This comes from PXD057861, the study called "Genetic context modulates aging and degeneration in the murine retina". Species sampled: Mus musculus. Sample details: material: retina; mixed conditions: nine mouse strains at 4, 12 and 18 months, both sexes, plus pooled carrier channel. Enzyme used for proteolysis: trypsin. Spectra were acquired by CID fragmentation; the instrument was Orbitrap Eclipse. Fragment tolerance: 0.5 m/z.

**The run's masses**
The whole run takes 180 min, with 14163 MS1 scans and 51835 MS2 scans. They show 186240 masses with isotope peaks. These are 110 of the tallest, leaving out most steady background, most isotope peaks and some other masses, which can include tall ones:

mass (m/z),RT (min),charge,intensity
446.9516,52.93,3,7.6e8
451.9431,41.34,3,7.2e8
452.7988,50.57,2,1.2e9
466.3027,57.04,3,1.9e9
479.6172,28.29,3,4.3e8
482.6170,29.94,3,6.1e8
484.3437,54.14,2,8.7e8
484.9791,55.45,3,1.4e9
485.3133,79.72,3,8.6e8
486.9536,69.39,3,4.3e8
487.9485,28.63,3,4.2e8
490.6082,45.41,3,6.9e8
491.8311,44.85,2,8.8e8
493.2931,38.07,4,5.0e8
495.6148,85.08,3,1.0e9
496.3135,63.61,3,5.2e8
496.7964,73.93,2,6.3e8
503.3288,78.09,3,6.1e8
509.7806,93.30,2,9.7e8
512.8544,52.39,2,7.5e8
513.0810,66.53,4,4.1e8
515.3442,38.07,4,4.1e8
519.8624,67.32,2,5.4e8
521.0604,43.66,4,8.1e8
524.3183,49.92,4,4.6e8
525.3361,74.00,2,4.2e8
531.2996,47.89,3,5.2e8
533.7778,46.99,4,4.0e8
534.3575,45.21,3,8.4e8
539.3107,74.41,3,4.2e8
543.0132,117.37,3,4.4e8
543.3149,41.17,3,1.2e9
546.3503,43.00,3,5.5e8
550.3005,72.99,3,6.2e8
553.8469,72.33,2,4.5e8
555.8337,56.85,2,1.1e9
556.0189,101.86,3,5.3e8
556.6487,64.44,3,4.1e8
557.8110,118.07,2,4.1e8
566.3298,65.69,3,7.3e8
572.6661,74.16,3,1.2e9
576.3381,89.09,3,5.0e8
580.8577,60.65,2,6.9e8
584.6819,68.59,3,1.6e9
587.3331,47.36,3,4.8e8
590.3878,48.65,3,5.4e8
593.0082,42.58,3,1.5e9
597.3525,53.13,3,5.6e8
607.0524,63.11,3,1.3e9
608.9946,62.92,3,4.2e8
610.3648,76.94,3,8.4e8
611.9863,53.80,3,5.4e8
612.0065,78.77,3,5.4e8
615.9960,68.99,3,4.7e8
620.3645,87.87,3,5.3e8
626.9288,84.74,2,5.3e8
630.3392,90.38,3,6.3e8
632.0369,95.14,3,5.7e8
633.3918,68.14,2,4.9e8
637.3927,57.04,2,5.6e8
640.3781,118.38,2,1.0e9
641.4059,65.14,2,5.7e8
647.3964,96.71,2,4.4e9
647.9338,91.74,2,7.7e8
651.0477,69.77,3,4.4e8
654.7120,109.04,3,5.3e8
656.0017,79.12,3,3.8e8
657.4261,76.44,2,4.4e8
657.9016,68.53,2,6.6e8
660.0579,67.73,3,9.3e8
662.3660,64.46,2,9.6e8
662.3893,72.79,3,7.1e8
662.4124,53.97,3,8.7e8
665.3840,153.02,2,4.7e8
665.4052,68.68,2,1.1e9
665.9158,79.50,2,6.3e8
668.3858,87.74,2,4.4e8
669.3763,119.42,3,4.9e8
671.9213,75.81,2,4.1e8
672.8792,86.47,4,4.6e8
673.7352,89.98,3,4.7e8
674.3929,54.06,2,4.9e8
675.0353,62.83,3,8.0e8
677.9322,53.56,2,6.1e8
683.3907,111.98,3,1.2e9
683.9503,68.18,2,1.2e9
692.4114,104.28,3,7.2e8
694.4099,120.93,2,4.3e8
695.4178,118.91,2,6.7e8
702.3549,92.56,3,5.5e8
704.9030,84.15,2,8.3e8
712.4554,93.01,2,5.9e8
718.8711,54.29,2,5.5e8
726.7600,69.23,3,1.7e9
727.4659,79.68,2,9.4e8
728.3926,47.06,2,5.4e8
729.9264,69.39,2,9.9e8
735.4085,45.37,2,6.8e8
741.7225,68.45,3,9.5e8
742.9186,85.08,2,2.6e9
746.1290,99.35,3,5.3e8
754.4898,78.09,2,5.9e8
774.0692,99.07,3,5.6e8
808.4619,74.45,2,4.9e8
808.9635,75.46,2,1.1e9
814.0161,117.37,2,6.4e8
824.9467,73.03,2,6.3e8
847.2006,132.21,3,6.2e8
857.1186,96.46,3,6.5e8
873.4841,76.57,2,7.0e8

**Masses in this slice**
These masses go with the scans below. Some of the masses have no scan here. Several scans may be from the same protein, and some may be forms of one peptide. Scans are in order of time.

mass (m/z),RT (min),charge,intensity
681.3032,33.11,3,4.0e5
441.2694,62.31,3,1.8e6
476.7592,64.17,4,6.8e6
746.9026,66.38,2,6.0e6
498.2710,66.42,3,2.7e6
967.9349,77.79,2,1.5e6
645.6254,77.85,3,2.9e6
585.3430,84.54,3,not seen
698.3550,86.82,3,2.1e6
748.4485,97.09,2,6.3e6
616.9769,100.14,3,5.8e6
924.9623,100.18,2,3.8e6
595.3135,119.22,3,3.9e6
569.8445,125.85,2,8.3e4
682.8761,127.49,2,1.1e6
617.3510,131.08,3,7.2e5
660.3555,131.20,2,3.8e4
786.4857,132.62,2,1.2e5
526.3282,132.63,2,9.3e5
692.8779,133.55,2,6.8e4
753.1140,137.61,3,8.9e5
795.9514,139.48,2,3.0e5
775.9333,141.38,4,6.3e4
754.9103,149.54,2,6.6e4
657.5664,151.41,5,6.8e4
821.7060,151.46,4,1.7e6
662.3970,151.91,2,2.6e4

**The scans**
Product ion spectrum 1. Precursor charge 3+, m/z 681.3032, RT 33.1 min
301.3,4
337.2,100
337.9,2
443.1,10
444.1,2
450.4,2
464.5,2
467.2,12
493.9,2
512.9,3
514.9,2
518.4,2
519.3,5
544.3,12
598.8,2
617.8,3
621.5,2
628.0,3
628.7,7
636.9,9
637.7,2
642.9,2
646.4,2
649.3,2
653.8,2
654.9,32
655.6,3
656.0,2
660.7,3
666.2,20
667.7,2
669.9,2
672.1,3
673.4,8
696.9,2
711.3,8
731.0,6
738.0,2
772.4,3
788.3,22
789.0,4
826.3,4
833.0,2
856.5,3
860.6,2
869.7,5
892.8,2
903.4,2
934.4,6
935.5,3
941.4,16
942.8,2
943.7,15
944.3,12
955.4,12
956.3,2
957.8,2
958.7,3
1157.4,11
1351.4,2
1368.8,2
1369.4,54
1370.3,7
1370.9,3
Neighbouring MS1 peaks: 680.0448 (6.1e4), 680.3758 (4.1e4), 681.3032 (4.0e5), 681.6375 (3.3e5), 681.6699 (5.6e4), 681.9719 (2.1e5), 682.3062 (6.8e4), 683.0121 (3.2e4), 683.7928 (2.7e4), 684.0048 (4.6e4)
Interpretation: (+304.21)-RPDPDSDEDEDYER
Confidence: 0.99
From: Splicing factor 45 (Rbm17, Q8JZX4)
Peaks accounted for: b(3)^2+ = 337.2 | y(11) = 1369.4 | b(11)^2+ = 788.3 | b(9)^2+ = 666.2 | y(7) = 955.4 | y(3) = 467.2 | b(7)^2+ = 544.3 | y(9) = 1157.4 | b(5)^2+ = 443.1 | y(10)^2+ = 636.9 | y(5) = 711.3 | b(3) = 673.4 | y(11) isotope = 1370.3 | b(10)^2+ = 731.0 | b(13)^2+ = 934.4 | y(6) = 826.3 | y(7) isotope = 956.3

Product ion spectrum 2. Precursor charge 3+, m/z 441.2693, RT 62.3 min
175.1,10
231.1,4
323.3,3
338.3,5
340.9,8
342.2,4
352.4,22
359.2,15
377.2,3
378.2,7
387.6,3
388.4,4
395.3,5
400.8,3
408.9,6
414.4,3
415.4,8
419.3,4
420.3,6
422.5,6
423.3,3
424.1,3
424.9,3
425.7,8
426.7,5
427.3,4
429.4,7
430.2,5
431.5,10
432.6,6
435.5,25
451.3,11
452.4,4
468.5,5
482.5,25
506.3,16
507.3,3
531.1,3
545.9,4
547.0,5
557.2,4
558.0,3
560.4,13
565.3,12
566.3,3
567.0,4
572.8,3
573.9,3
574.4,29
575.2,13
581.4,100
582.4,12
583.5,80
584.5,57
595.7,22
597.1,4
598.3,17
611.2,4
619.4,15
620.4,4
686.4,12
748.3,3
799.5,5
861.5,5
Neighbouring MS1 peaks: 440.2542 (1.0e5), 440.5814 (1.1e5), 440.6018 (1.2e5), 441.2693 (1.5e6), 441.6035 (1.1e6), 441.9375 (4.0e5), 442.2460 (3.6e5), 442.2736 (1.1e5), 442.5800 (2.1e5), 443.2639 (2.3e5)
Interpretation: (+304.21)-RIEIFPSR
Confidence: 0.99
From: V-type proton ATPase subunit D (Atp6v1d, P57746)
Peaks accounted for: b(2) or b(7)^2+ = 574.4 | b(5)^2+ = 482.5 | precursor-H2O^3+ = 435.5 | b(3)^2+ = 352.4 | y(4) = 506.3 | y(5) = 619.4 | y(3) = 359.2 | b(3)-NH3 = 686.4 | b(7)-H2O^2+ = 565.3 | y(7)^2+ = 431.5 | y(1) = 175.1 | b(4)^2+ = 408.9 | y(7) = 861.5 | y(3)-NH3 = 342.2 | y(5) isotope = 620.4 | y(6) = 748.3 | y(4) isotope = 507.3

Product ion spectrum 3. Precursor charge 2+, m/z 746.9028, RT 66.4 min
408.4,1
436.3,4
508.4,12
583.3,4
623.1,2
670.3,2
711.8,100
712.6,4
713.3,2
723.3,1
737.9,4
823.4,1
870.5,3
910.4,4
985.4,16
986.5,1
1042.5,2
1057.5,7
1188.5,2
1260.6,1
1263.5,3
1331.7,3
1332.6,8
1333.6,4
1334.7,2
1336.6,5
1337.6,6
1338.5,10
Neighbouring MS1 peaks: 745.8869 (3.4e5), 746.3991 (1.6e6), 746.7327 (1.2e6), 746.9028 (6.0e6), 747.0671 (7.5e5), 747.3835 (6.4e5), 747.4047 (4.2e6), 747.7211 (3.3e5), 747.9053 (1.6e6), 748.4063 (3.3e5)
Interpretation: (+304.21)-MFESENK(+304.21)
Confidence: 0.90
From: tRNA (guanosine(18)-2'-O)-methyltransferase TARBP1 (Tarbp1, E9Q368)
Peaks accounted for: y(6) = 1057.5 | b(2) = 583.3 | precursor-H2O^2+ = 737.9 | b(1) = 436.3 | b(6) = 1042.5

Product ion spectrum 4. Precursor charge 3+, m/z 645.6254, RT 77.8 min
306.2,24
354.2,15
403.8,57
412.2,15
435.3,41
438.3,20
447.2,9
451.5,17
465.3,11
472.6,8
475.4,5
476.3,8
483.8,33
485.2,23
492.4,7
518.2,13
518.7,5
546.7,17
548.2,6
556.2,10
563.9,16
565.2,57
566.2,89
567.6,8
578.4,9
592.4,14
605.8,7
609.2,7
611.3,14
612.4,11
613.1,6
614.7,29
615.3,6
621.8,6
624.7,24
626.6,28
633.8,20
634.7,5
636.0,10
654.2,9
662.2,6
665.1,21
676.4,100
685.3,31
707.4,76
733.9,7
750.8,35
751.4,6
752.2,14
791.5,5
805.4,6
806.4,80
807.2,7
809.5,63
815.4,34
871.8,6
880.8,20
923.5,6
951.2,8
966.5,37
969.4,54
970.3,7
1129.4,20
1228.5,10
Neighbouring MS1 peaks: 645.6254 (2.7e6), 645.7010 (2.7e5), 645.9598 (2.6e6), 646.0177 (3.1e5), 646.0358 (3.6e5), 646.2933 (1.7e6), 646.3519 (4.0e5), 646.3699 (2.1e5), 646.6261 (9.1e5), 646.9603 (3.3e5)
Interpretation: (+304.21)-C(+57.02)IEVC(+57.02)C(+57.02)GSVMEMR
Confidence: 0.99
From: Sodium/potassium-transporting ATPase subunit alpha-1 (Atp1a1, Q8VDN2)
Peaks accounted for: b(9)-H2O^2+ = 676.4 | y(4) = 566.2 | b(4) = 806.4 | b(3) = 707.4 | y(7) = 809.5 | y(9)^2+ = 565.2 | b(4)^2+ = 403.8 | y(8) = 969.4 | y(3) = 435.3 | b(5) = 966.5 | b(10)^2+ = 750.8 | b(11)^2+ = 815.4 | b(5)^2+ = 483.8 | b(9)^2+ = 685.3 | y(10)^2+ = 614.7 | y(2) = 306.2 | y(8)^2+ = 485.2 | b(12)^2+ = 880.8 | y(9) = 1129.4 | b(6)^2+ = 563.9 | b(3)^2+ = 354.2 | b(7)^2+ = 592.4 | y(6) = 752.2 | b(1) = 465.3 | y(10) = 1228.5 | y(9)-H2O^2+ = 556.2 | b(8)^2+ = 636.0 | b(2) = 578.4 | y(8)-H2O^2+ = 476.3 | b(4) isotope = 807.2 | y(10)-H2O^2+ = 605.8 | y(8) isotope = 970.3 | y(4)-H2O = 548.2 | b(12)-H2O^2+ = 871.8

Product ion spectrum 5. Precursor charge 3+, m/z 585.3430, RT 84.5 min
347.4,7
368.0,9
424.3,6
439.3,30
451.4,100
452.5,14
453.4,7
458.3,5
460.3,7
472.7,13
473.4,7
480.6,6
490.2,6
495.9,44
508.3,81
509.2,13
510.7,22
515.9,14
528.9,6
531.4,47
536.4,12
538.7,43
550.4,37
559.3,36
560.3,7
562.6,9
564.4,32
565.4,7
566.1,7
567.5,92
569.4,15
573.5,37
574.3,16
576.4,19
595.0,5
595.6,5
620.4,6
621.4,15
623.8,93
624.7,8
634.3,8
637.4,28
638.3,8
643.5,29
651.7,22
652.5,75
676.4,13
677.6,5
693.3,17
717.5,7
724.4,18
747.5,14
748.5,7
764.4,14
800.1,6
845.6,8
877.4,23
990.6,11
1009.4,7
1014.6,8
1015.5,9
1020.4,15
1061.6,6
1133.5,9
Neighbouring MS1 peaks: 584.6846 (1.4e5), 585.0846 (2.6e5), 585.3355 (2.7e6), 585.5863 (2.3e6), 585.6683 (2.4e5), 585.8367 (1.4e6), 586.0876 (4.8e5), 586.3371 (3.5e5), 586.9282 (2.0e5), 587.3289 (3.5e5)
Interpretation: (+304.21)-AMLQEIANQK(+304.21)
Confidence: 0.99
From: Histone deacetylase complex subunit SAP130 (Sap130, Q8BIH0)
Peaks accounted for: y(1) = 451.4 | b(9)^2+ = 652.5 | b(7)^2+ = 531.4 | b(6)^2+ = 495.9 | y(5)^2+ or b(5)^2+ = 439.3 | b(9)-H2O^2+ = 643.5 | b(5) or y(5) = 877.4 | y(3) = 693.3 | y(4) = 764.4 | y(1) isotope = 452.5 | y(3)-NH3 = 676.4 | b(6) = 990.6 | y(3)^2+ = 347.4 | b(7) = 1061.6 | b(3) = 620.4 | y(3)-NH3 isotope = 677.6

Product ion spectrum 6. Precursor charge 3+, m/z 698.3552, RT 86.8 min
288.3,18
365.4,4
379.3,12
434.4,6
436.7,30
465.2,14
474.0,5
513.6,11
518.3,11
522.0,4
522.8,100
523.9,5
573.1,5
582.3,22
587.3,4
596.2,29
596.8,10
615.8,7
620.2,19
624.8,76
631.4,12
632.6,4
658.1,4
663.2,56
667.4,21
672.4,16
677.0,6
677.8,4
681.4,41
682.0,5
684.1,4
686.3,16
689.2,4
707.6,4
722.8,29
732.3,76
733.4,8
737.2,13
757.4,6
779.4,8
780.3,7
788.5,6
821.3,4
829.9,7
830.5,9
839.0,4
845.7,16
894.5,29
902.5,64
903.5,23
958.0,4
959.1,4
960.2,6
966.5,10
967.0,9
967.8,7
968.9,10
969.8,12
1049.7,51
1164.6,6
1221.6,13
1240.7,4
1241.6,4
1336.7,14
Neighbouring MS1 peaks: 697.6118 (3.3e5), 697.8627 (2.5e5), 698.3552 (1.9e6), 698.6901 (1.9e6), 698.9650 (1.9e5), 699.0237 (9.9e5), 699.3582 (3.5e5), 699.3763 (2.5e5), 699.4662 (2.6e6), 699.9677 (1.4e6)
Interpretation: (+304.21)-EAN(+0.98)HDGDFGITLTELR
Confidence: 0.95
From: Plasma membrane calcium-transporting ATPase 1 (Atp2b1, G5E829)
Peaks accounted for: b(7)^2+ = 522.8 | y(6) = 732.3 | b(9)^2+ = 624.8 | y(8) = 902.5 | y(9) = 1049.7 | b(10)^2+ = 681.4 | b(5)^2+ = 436.7 | b(14)-H2O^2+ = 894.5 | b(8)^2+ = 596.2 | b(11)-H2O^2+ = 722.8 | b(3) = 620.2 | y(2) = 288.3 | y(7) = 845.7 | b(10)-H2O^2+ = 672.4 | b(6)^2+ = 465.2 | y(12) = 1336.7 | y(11) = 1221.6 | y(13)^2+ = 737.2 | b(4)^2+ = 379.3 | y(5) = 631.4 | y(4) = 518.3 | b(12)-H2O^2+ = 779.4 | y(6) isotope = 733.4 | b(9)-H2O^2+ = 615.8 | y(10) = 1164.6 | b(15)^2+ = 960.2 | b(4) = 757.4 | b(12)^2+ = 788.5 | b(1) = 434.4 | b(13)^2+ = 839.0 | b(8)-H2O^2+ = 587.3

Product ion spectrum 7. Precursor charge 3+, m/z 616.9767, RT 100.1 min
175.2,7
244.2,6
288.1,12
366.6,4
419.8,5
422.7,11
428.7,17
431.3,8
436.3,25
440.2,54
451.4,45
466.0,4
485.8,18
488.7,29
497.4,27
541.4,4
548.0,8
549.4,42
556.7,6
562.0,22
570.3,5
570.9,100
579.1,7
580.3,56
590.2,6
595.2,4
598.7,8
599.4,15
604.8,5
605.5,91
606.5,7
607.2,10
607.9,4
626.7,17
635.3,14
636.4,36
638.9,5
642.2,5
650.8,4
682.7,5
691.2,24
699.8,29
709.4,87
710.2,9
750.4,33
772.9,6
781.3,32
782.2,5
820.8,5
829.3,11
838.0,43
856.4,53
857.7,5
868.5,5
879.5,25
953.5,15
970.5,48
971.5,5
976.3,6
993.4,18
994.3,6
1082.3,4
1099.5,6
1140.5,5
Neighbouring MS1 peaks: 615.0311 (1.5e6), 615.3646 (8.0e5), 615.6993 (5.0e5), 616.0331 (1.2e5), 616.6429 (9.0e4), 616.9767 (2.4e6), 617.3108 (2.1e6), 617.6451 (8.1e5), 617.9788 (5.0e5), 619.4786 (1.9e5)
Interpretation: (+304.21)-MLSNENFEEYLR
Confidence: 0.99
From: Retinol-binding protein 1 (Rbp1, Q00915)
Peaks accounted for: b(7)^2+ = 570.9 | y(5) = 709.4 | y(4) = 580.3 | b(5)^2+ = 440.2 | y(6) = 856.4 | y(7) = 970.5 | y(3) = 451.4 | b(11)^2+ = 838.0 | b(2) = 549.4 | b(3) = 636.4 | b(4) = 750.4 | b(10)^2+ = 781.3 | b(9)^2+ = 699.8 | b(6)^2+ = 497.4 | b(1) = 436.3 | b(5) = 879.5 | b(7)-H2O^2+ = 562.0 | b(6) = 993.4 | y(7)^2+ = 485.8 | y(6)^2+ = 428.7 | y(7)-NH3 = 953.5 | b(8)^2+ = 635.3 | y(2) = 288.1 | y(9)^2+ = 607.2 | y(5) isotope = 710.2 | y(1) = 175.2 | y(8) = 1099.5 | b(6) isotope = 994.3 | y(6)-H2O^2+ = 419.8 | b(7) = 1140.5 | y(7) isotope = 971.5 | y(10)^2+ = 650.8 | y(8)-H2O^2+ = 541.4

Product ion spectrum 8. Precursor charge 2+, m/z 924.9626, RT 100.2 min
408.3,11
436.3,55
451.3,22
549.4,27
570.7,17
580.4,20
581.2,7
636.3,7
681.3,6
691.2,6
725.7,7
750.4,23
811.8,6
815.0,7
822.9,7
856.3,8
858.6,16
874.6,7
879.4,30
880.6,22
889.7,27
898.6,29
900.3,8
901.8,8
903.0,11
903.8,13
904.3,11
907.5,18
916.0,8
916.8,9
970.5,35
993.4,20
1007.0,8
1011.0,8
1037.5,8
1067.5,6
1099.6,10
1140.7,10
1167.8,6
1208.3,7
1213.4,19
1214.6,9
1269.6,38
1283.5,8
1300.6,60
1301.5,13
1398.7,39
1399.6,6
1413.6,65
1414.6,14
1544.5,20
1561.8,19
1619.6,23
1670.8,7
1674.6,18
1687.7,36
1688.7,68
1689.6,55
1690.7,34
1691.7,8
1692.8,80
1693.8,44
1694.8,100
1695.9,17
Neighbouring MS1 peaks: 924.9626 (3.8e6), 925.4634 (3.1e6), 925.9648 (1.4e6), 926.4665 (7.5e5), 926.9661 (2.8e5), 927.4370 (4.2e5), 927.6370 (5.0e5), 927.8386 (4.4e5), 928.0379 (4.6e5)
The same neutral mass as scan 7, in a different charge state and at about the same time. Shared peaks include scan 7's b(5), b(6), b(7), y(3), y(4), y(6), y(7) and y(8).
Interpretation: (+304.21)-MLSNENFEEYLR
Confidence: 0.99
From: Retinol-binding protein 1 (Rbp1, Q00915)
Peaks accounted for: y(11) = 1413.6 | y(10) = 1300.6 | b(1) = 436.3 | b(9) = 1398.7 | b(8) = 1269.6 | y(7) = 970.5 | b(5) = 879.4 | b(2) = 549.4 | b(4) = 750.4 | y(3) = 451.3 | b(6) = 993.4 | y(4) = 580.4 | y(9) = 1213.4 | b(10) = 1561.8 | y(11) isotope = 1414.6 | y(10) isotope = 1301.5 | a(1) = 408.3 | y(8) = 1099.6 | b(7) = 1140.7 | y(9) isotope = 1214.6 | y(6) = 856.3 | y(10)-NH3 = 1283.5 | precursor-H2O^2+ = 916.0 | b(3) = 636.3 | b(9) isotope = 1399.6

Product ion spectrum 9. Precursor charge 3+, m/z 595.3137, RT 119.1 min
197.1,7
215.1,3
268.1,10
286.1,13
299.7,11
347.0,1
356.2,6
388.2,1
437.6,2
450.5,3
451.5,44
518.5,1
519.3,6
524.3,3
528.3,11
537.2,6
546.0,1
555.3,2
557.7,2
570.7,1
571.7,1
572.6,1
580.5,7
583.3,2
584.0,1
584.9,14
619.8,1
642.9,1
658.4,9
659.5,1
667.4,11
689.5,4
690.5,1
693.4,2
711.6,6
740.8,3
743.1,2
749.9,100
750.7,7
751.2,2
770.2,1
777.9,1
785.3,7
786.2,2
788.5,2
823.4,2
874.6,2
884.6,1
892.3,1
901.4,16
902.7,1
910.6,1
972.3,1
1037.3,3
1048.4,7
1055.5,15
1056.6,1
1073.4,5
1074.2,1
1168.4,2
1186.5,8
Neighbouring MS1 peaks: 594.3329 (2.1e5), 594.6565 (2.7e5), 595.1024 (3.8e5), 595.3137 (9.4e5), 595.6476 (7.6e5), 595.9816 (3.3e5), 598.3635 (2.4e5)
Interpretation: (+42.01)-ATAPYNYSYIFK(+304.21)
Confidence: 0.99
From: Ras-related protein Rab-14 (Rab14, Q91V41)
Peaks accounted for: y(9)^2+ = 749.9 | y(1) = 451.5 | b(9)-H2O = 1055.5 | b(10)-H2O^2+ = 584.9 | b(3) = 286.1 | y(2)^2+ = 299.7 | b(11)^2+ = 667.4 | b(5)-H2O or b(9)-H2O^2+ = 528.3 | b(3)-H2O = 268.1 | b(11)-H2O^2+ = 658.4 | b(10) = 1186.5 | y(10)^2+ = 785.3 | y(2)-H2O = 580.5 | b(2)-H2O = 197.1 | y(3)^2+ = 356.2 | y(3) = 711.6 | b(9)^2+ = 537.2 | b(9) = 1073.4 | b(2) = 215.1 | y(9)-H2O^2+ = 740.8 | y(4) = 874.6 | b(9)-H2O isotope = 1056.6

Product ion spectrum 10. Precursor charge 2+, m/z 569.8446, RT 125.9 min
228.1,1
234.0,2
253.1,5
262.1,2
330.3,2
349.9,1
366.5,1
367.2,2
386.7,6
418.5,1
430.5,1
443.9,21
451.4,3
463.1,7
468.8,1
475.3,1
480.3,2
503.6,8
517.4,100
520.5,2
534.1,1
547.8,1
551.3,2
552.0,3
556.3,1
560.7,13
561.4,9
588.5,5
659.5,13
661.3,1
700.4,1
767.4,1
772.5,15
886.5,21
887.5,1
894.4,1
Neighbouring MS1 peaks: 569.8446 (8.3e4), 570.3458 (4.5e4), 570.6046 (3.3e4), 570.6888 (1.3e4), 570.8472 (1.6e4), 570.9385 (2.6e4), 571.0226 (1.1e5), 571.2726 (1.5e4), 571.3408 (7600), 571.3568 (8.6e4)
Interpretation: (+304.21)-LGLALNFS
Confidence: 0.99
From: 14-3-3 protein epsilon (Ywhae, P62259) (or a close relative)
Peaks accounted for: b(6) = 886.5 | b(5) = 772.5 | b(4) = 659.5 | precursor-H2O^2+ = 560.7 | y(4)-NH3 = 463.1 | b(3) = 588.5 | y(2) = 253.1 | y(3) = 367.2 | b(6) isotope = 887.5

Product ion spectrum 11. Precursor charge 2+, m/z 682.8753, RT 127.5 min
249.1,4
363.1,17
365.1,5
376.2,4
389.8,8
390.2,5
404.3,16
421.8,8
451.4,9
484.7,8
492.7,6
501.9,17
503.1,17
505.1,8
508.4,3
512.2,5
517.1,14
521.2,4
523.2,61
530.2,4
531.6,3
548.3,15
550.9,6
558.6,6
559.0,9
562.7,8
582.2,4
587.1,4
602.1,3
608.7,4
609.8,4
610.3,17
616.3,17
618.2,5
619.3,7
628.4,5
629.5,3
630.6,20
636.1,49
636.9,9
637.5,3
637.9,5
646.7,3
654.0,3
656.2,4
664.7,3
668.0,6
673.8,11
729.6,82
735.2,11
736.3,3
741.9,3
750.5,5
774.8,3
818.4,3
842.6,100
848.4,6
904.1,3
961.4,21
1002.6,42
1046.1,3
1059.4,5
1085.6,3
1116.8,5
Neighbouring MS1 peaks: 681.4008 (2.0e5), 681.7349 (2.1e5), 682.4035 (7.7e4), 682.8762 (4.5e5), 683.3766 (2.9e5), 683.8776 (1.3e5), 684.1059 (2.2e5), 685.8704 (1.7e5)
Interpretation: (+304.21)-VLLVLC(+57.02)GGDD
Confidence: 0.99
From: Annexin A4 (Anxa4, P97429)
Peaks accounted for: b(5) = 842.6 | b(4) = 729.6 | y(5) = 523.2 | y(6) = 636.1 | b(6) = 1002.6 | y(9) = 961.4 | b(3) = 630.6 | y(4) = 363.1 | b(1) = 404.3 | b(2) = 517.1 | precursor-H2O^2+ = 673.8 | y(7) = 735.2 | y(5)-H2O = 505.1 | y(8) = 848.4 | b(8) = 1116.8 | y(6)-H2O = 618.2 | a(1) = 376.2 | y(2) = 249.1 | y(7) isotope = 736.3

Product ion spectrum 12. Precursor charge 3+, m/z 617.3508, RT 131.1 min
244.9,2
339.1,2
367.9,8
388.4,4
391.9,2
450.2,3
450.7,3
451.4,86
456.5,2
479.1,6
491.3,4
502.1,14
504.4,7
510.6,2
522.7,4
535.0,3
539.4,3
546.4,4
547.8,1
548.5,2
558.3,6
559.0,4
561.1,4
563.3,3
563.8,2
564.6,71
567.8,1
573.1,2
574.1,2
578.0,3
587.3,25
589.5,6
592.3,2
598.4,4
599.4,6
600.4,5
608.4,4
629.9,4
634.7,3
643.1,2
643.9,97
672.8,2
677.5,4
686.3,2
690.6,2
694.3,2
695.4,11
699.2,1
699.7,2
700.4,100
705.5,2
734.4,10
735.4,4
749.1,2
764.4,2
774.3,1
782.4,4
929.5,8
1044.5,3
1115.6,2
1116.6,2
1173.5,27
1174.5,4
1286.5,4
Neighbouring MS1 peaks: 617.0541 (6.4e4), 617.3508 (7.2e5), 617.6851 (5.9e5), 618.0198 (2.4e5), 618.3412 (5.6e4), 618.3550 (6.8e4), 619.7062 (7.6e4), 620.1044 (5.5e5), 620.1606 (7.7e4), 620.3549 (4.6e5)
Interpretation: (+304.21)-WGFSFDEILK(+304.21)
Confidence: 0.99
From: Regulator of G-protein signaling 6 (Rgs6, Q9Z2H2)
Peaks accounted for: b(9)^2+ = 700.4 | b(8)^2+ = 643.9 | y(1) = 451.4 | y(2) = 564.6 | b(7) = 1173.5 | b(7)^2+ = 587.3 | b(3) = 695.4 | b(5) = 929.5 | b(4) = 782.4 | b(8) = 1286.5 | b(1) = 491.3 | y(2)-H2O = 546.4 | b(7) isotope = 1174.5 | b(6) = 1044.5 | y(6)^2+ = 535.0

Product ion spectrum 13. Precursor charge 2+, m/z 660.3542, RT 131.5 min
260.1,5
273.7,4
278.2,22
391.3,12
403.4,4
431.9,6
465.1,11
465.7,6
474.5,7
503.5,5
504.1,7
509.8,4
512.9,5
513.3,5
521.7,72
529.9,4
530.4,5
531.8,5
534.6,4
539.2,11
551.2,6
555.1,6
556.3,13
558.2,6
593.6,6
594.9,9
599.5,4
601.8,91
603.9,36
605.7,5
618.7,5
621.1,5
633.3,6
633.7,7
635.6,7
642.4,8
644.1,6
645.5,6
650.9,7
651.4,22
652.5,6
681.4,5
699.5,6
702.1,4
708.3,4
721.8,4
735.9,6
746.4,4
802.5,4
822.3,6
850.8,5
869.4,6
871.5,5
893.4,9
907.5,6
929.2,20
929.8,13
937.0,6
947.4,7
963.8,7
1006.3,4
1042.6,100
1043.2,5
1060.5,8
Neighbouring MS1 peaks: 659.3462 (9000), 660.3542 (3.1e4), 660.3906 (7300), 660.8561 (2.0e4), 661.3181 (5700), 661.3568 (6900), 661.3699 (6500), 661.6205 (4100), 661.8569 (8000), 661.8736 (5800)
Interpretation: (+304.21)-SYFGGLLC(+57.02)V
Confidence: 0.95
From: WD repeat-containing protein 20 (Wdr20, Q3UWE6)
Peaks accounted for: b(7) = 1042.6 | y(2) = 278.2 | precursor-H2O^2+ = 651.4 | b(6) = 929.8 | y(3) = 391.3 | y(2)-H2O = 260.1

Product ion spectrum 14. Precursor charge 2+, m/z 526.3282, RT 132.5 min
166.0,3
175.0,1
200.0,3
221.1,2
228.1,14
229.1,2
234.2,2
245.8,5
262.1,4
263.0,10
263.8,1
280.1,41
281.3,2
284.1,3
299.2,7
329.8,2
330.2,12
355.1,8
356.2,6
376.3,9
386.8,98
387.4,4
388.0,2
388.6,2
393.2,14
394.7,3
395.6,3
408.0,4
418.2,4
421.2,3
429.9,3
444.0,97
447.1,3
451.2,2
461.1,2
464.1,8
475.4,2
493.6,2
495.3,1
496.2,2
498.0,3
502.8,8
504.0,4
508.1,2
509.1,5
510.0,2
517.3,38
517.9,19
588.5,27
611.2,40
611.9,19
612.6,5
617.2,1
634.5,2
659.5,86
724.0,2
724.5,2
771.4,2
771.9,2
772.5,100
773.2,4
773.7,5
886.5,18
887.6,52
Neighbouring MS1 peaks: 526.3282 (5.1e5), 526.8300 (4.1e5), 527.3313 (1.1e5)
Against scan 10, the neutral mass is about 87.03 Da lighter. Shared peaks include scan 10's b(3), b(4), b(5) and b(6). Shifted by that mass: that scan's y(2) to 166.0 (y(1) here), y(3) to 280.1 (y(2) here).
Interpretation: (+304.21)-LGLALNF
Confidence: 0.99
From: 14-3-3 protein epsilon (Ywhae, P62259) (or a close relative)
Peaks accounted for: b(5) = 772.5 | b(4) = 659.5 | y(2) = 280.1 | precursor-H2O^2+ = 517.3 | b(3) = 588.5 | b(6) = 886.5 | y(3) = 393.2 | y(2)-NH3 = 263.0 | y(3)-NH3 = 376.3 | y(4) = 464.1 | y(2)-H2O = 262.1 | b(1) = 418.2 | y(1) = 166.0

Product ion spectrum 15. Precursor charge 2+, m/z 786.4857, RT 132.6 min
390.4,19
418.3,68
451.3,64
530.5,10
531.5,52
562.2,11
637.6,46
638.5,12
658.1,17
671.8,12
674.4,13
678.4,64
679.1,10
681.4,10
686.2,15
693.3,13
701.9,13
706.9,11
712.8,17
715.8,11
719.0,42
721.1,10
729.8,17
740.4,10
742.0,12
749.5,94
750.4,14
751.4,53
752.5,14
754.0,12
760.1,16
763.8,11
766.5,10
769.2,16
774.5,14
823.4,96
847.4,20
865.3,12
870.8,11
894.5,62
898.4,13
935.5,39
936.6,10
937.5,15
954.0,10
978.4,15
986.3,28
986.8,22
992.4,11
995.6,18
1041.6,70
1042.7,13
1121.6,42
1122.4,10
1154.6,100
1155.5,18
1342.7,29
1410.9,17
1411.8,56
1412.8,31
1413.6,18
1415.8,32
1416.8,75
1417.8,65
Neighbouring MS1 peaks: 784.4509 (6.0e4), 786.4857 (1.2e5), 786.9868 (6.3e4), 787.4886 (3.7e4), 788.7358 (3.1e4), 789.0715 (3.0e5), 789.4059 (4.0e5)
Interpretation: (+304.21)-IIFAWWK(+304.21)
Confidence: 0.99
From: RUS family member 1 (Rusf1, A0A0R4J0B5)
Peaks accounted for: y(6) = 1154.6 | y(3) = 823.4 | b(4) = 749.5 | y(5) = 1041.6 | b(1) = 418.3 | b(3) = 678.4 | y(1) = 451.3 | y(4) = 894.5 | b(2) = 531.5 | y(2) = 637.6 | b(6) = 1121.6 | b(5) = 935.5 | a(1) = 390.4 | y(6) isotope = 1155.5 | b(4) isotope = 750.4 | y(5) isotope = 1042.7 | y(2) isotope = 638.5 | b(5) isotope = 936.6

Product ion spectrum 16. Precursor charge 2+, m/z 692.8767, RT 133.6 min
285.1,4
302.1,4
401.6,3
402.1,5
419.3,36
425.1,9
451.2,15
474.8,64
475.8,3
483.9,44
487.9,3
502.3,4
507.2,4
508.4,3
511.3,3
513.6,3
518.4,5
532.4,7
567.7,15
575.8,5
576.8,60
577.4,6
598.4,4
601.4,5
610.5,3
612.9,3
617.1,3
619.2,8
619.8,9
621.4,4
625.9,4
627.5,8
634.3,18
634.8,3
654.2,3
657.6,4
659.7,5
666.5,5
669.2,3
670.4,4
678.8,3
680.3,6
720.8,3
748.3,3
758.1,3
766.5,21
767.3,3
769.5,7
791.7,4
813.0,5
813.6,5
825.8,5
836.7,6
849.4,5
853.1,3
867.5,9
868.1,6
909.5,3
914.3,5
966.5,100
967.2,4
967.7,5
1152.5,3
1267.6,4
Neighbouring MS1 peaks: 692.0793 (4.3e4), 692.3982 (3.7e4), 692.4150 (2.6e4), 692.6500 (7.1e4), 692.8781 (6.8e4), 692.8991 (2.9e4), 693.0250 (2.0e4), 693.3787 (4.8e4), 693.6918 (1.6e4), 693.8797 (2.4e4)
Interpretation: (+304.21)-NISFTVWDV
Confidence: 0.99
From: ADP-ribosylation factor 1 (Arf1, P84078) (or a close relative)
Peaks accounted for: y(8) = 966.5 | y(3) or b(1) = 419.3 | y(6) or b(4) = 766.5 | b(5) = 867.5 | y(5) = 619.2 | b(2) = 532.4 | y(4) = 518.4 | b(8) = 1267.6

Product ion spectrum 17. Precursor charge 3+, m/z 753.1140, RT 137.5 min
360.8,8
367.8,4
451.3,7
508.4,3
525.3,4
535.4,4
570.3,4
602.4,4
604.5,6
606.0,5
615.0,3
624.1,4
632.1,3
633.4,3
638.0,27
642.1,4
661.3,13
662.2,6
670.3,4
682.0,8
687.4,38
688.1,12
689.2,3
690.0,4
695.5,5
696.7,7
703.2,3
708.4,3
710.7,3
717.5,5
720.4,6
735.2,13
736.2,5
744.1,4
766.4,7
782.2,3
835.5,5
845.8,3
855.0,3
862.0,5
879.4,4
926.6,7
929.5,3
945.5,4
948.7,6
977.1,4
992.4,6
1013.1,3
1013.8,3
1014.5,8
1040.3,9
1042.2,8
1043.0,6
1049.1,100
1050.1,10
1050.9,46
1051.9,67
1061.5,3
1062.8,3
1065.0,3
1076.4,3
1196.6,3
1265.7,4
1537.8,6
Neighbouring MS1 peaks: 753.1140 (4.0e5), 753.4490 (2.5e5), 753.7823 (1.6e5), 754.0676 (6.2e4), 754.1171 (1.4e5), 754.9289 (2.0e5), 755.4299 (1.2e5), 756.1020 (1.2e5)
Interpretation: (+304.21)-TEC(+57.02)ALLGFLLDLK(+304.21)R
Confidence: 0.99
From: Plasma membrane calcium-transporting ATPase 1 (Atp2b1, G5E829)
Peaks accounted for: b(13)^2+ = 1042.2 | b(4) = 766.4 | y(13)^2+ = 926.6 | y(3) = 720.4 | y(5) = 948.7 | b(6) = 992.4 | b(11) = 1537.8 | y(12)^2+ = 862.0 | y(4) = 835.5 | y(8) = 1265.7 | b(5) = 879.4 | b(2) = 535.4 | b(7)^2+ = 525.3 | y(9)^2+ = 690.0 | y(11)^2+ = 782.2 | y(8)^2+ = 633.4 | y(6) = 1061.5 | b(8) = 1196.6

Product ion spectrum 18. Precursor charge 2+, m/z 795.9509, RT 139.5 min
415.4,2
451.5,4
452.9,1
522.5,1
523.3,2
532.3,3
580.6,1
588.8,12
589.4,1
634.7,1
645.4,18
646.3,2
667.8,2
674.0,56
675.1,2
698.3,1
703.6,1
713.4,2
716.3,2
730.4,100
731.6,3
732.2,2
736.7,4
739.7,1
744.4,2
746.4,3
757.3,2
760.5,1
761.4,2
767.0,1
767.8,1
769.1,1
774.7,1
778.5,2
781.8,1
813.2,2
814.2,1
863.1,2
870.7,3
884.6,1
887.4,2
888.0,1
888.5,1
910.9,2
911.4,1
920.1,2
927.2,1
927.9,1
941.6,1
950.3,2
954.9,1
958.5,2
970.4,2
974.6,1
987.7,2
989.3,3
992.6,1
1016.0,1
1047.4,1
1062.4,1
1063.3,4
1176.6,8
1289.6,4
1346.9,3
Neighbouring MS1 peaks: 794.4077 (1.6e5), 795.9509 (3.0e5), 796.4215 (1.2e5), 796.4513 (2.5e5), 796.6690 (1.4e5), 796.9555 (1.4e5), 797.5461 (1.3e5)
Interpretation: (+304.21)-GLGTDEDAIIGIL
Confidence: 0.99
From: Annexin A4 (Anxa4, P97429)
Peaks accounted for: b(5)-H2O = 730.4 | b(9) = 1176.6 | b(8) = 1063.3 | b(10) = 1289.6 | b(3) = 532.3 | b(5)-H2O isotope = 731.6 | b(11) = 1346.9

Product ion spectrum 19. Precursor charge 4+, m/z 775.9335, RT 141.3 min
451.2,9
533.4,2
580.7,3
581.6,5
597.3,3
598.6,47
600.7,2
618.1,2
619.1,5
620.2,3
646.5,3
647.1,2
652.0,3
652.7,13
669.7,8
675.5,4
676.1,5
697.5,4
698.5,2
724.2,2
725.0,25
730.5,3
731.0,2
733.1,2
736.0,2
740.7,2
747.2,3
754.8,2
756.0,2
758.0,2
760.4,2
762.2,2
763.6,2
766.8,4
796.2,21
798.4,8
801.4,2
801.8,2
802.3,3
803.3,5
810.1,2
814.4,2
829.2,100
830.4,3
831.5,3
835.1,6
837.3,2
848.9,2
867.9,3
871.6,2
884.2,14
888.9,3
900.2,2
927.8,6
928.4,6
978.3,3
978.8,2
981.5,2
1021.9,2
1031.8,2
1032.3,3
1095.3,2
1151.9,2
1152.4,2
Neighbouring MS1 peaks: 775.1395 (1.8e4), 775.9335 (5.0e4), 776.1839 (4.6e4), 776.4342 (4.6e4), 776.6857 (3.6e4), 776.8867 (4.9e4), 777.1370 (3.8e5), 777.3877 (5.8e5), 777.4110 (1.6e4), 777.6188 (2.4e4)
Interpretation: (+304.21)-GMTENEVEDK(+304.21)LTSFITVFK(+304.21)
Confidence: 0.99
From: Cullin-2 (Cul2, Q9D4H8)
Peaks accounted for: y(2) = 598.6 | y(1) = 451.2 | y(4) = 798.4 | y(3) = 697.5 | b(10)^2+ = 871.6

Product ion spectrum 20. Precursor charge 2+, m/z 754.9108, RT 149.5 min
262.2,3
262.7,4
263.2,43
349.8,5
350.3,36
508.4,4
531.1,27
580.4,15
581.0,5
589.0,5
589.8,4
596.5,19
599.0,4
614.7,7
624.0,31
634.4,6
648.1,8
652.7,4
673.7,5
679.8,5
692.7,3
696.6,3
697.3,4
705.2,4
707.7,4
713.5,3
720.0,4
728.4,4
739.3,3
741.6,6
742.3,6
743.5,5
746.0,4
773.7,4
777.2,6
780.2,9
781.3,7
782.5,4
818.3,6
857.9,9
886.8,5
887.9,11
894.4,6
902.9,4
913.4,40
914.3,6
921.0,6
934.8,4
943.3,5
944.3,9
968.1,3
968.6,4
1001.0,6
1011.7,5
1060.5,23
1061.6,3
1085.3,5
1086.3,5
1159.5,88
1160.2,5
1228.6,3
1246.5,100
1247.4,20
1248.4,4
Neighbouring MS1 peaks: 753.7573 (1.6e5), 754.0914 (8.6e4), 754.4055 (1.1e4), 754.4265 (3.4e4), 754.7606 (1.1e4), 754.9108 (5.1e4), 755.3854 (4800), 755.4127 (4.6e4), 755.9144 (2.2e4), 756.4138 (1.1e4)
Interpretation: (+304.21)-FYQGIFVSPF
Confidence: 0.99
From: Cullin-2 (Cul2, Q9D4H8)
Peaks accounted for: b(8) = 1246.5 | b(7) = 1159.5 | y(2) = 263.2 | b(5) = 913.4 | y(3) = 350.3 | b(6) = 1060.5 | b(8) isotope = 1247.4 | y(5) = 596.5 | y(8) = 894.4 | b(5) isotope = 914.3 | b(8)-H2O = 1228.6 | b(6) isotope = 1061.6

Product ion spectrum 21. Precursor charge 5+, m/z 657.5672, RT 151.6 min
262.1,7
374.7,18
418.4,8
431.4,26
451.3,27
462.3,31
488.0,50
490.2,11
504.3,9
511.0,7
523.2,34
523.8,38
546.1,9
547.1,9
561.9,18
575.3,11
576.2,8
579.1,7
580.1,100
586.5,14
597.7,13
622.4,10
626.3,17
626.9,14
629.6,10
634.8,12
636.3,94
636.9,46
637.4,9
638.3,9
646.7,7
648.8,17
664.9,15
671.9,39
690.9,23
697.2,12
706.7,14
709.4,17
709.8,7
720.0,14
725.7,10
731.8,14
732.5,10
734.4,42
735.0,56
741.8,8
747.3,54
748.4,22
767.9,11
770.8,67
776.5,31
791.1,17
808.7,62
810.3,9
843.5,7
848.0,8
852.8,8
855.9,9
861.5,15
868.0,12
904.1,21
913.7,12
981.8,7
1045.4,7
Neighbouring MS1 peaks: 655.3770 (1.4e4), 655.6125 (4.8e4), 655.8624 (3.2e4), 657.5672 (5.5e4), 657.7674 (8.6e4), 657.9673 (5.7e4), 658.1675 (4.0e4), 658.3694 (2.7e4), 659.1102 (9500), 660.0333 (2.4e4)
Interpretation: (+304.21)-SLQDIIAILGMDELSEEDK(+304.21)LTVSR
Confidence: 0.99
From: ATP synthase F(1) complex catalytic subunit beta, mitochondrial (Atp5f1b, P56480)
Peaks accounted for: y(18)^3+ = 770.8 | y(19)^3+ = 808.7 | y(17)^3+ = 747.3 | y(10)^2+ = 734.4 | y(15)^3+ = 671.9 | y(4) = 462.3 | y(9)^2+ = 690.9 | y(7)^2+ = 561.9 | y(11)^2+ = 791.1 | b(5) = 861.5 | y(5) = 575.3 | y(12)^2+ = 855.9 | b(13)^2+ = 852.8 | b(7) = 1045.4 | y(2) = 262.1

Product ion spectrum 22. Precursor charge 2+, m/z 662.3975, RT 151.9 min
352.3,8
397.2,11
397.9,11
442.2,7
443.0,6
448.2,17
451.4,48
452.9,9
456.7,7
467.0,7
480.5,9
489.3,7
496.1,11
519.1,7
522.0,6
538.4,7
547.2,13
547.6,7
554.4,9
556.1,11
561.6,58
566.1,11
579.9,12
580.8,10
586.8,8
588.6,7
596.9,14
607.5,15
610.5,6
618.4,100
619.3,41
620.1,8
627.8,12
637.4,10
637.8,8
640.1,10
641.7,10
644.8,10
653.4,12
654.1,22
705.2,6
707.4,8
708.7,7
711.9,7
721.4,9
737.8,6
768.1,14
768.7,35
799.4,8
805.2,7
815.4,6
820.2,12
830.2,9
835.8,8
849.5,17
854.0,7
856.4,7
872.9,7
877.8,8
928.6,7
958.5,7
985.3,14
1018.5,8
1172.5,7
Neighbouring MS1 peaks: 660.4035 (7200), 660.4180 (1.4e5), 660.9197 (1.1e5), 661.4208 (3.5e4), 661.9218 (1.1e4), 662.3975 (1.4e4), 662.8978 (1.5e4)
Interpretation: not identified

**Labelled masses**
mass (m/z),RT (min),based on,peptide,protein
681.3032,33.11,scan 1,(+304.21)-RPDPDSDEDEDYER,Rbm17
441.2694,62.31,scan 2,(+304.21)-RIEIFPSR,Atp6v1d
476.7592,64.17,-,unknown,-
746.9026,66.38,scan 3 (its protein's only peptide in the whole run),(+304.21)-MFESENK(+304.21),Tarbp1 (rests on one peptide)
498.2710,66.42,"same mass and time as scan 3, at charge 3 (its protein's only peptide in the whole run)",(+304.21)-MFESENK(+304.21),Tarbp1 (rests on one peptide)
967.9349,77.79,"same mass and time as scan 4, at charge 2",(+304.21)-C(+57.02)IEVC(+57.02)C(+57.02)GSVMEMR,Atp1a1
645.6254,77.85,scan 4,(+304.21)-C(+57.02)IEVC(+57.02)C(+57.02)GSVMEMR,Atp1a1
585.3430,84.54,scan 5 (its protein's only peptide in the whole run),(+304.21)-AMLQEIANQK(+304.21),Sap130 (rests on one peptide)
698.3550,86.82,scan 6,(+304.21)-EAN(+0.98)HDGDFGITLTELR,Atp2b1
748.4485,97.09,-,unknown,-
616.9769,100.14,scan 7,(+304.21)-MLSNENFEEYLR,Rbp1
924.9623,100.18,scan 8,(+304.21)-MLSNENFEEYLR,Rbp1
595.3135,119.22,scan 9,(+42.01)-ATAPYNYSYIFK(+304.21),Rab14
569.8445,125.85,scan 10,(+304.21)-LGLALNFS,Ywhae (or a close relative)
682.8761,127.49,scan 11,(+304.21)-VLLVLC(+57.02)GGDD,Anxa4
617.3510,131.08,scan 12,(+304.21)-WGFSFDEILK(+304.21),Rgs6
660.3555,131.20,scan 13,(+304.21)-SYFGGLLC(+57.02)V,Wdr20
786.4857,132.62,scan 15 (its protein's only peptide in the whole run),(+304.21)-IIFAWWK(+304.21),Rusf1 (rests on one peptide)
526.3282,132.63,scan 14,(+304.21)-LGLALNF,Ywhae (or a close relative)
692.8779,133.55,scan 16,(+304.21)-NISFTVWDV,Arf1 (or a close relative)
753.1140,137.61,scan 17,(+304.21)-TEC(+57.02)ALLGFLLDLK(+304.21)R,Atp2b1
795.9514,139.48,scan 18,(+304.21)-GLGTDEDAIIGIL,Anxa4
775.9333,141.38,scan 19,(+304.21)-GMTENEVEDK(+304.21)LTSFITVFK(+304.21),Cul2
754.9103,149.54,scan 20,(+304.21)-FYQGIFVSPF,Cul2
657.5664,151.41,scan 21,(+304.21)-SLQDIIAILGMDELSEEDK(+304.21)LTVSR,Atp5f1b
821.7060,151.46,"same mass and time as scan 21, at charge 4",(+304.21)-SLQDIIAILGMDELSEEDK(+304.21)LTVSR,Atp5f1b
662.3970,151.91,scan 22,unknown,-

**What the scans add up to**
- Scans 6 and 17: 2 peptides of Plasma membrane calcium-transporting ATPase 1 (Atp2b1, G5E829). These scans cover residues 20-35 and 545-558 of its 1220 residues.
- Scans 10 and 14: 2 peptides of 14-3-3 protein epsilon (Ywhae, P62259). These scans cover residues 171-178 of its 255 residues. Each could also come from a close relative.
- Scans 11 and 18: 2 peptides of Annexin A4 (Anxa4, P97429). These scans cover residues 29-41 and 310-319 of its 319 residues.
- Scans 19 and 20: 2 peptides of Cullin-2 (Cul2, Q9D4H8). These scans cover residues 202-211 and 405-423 of its 745 residues.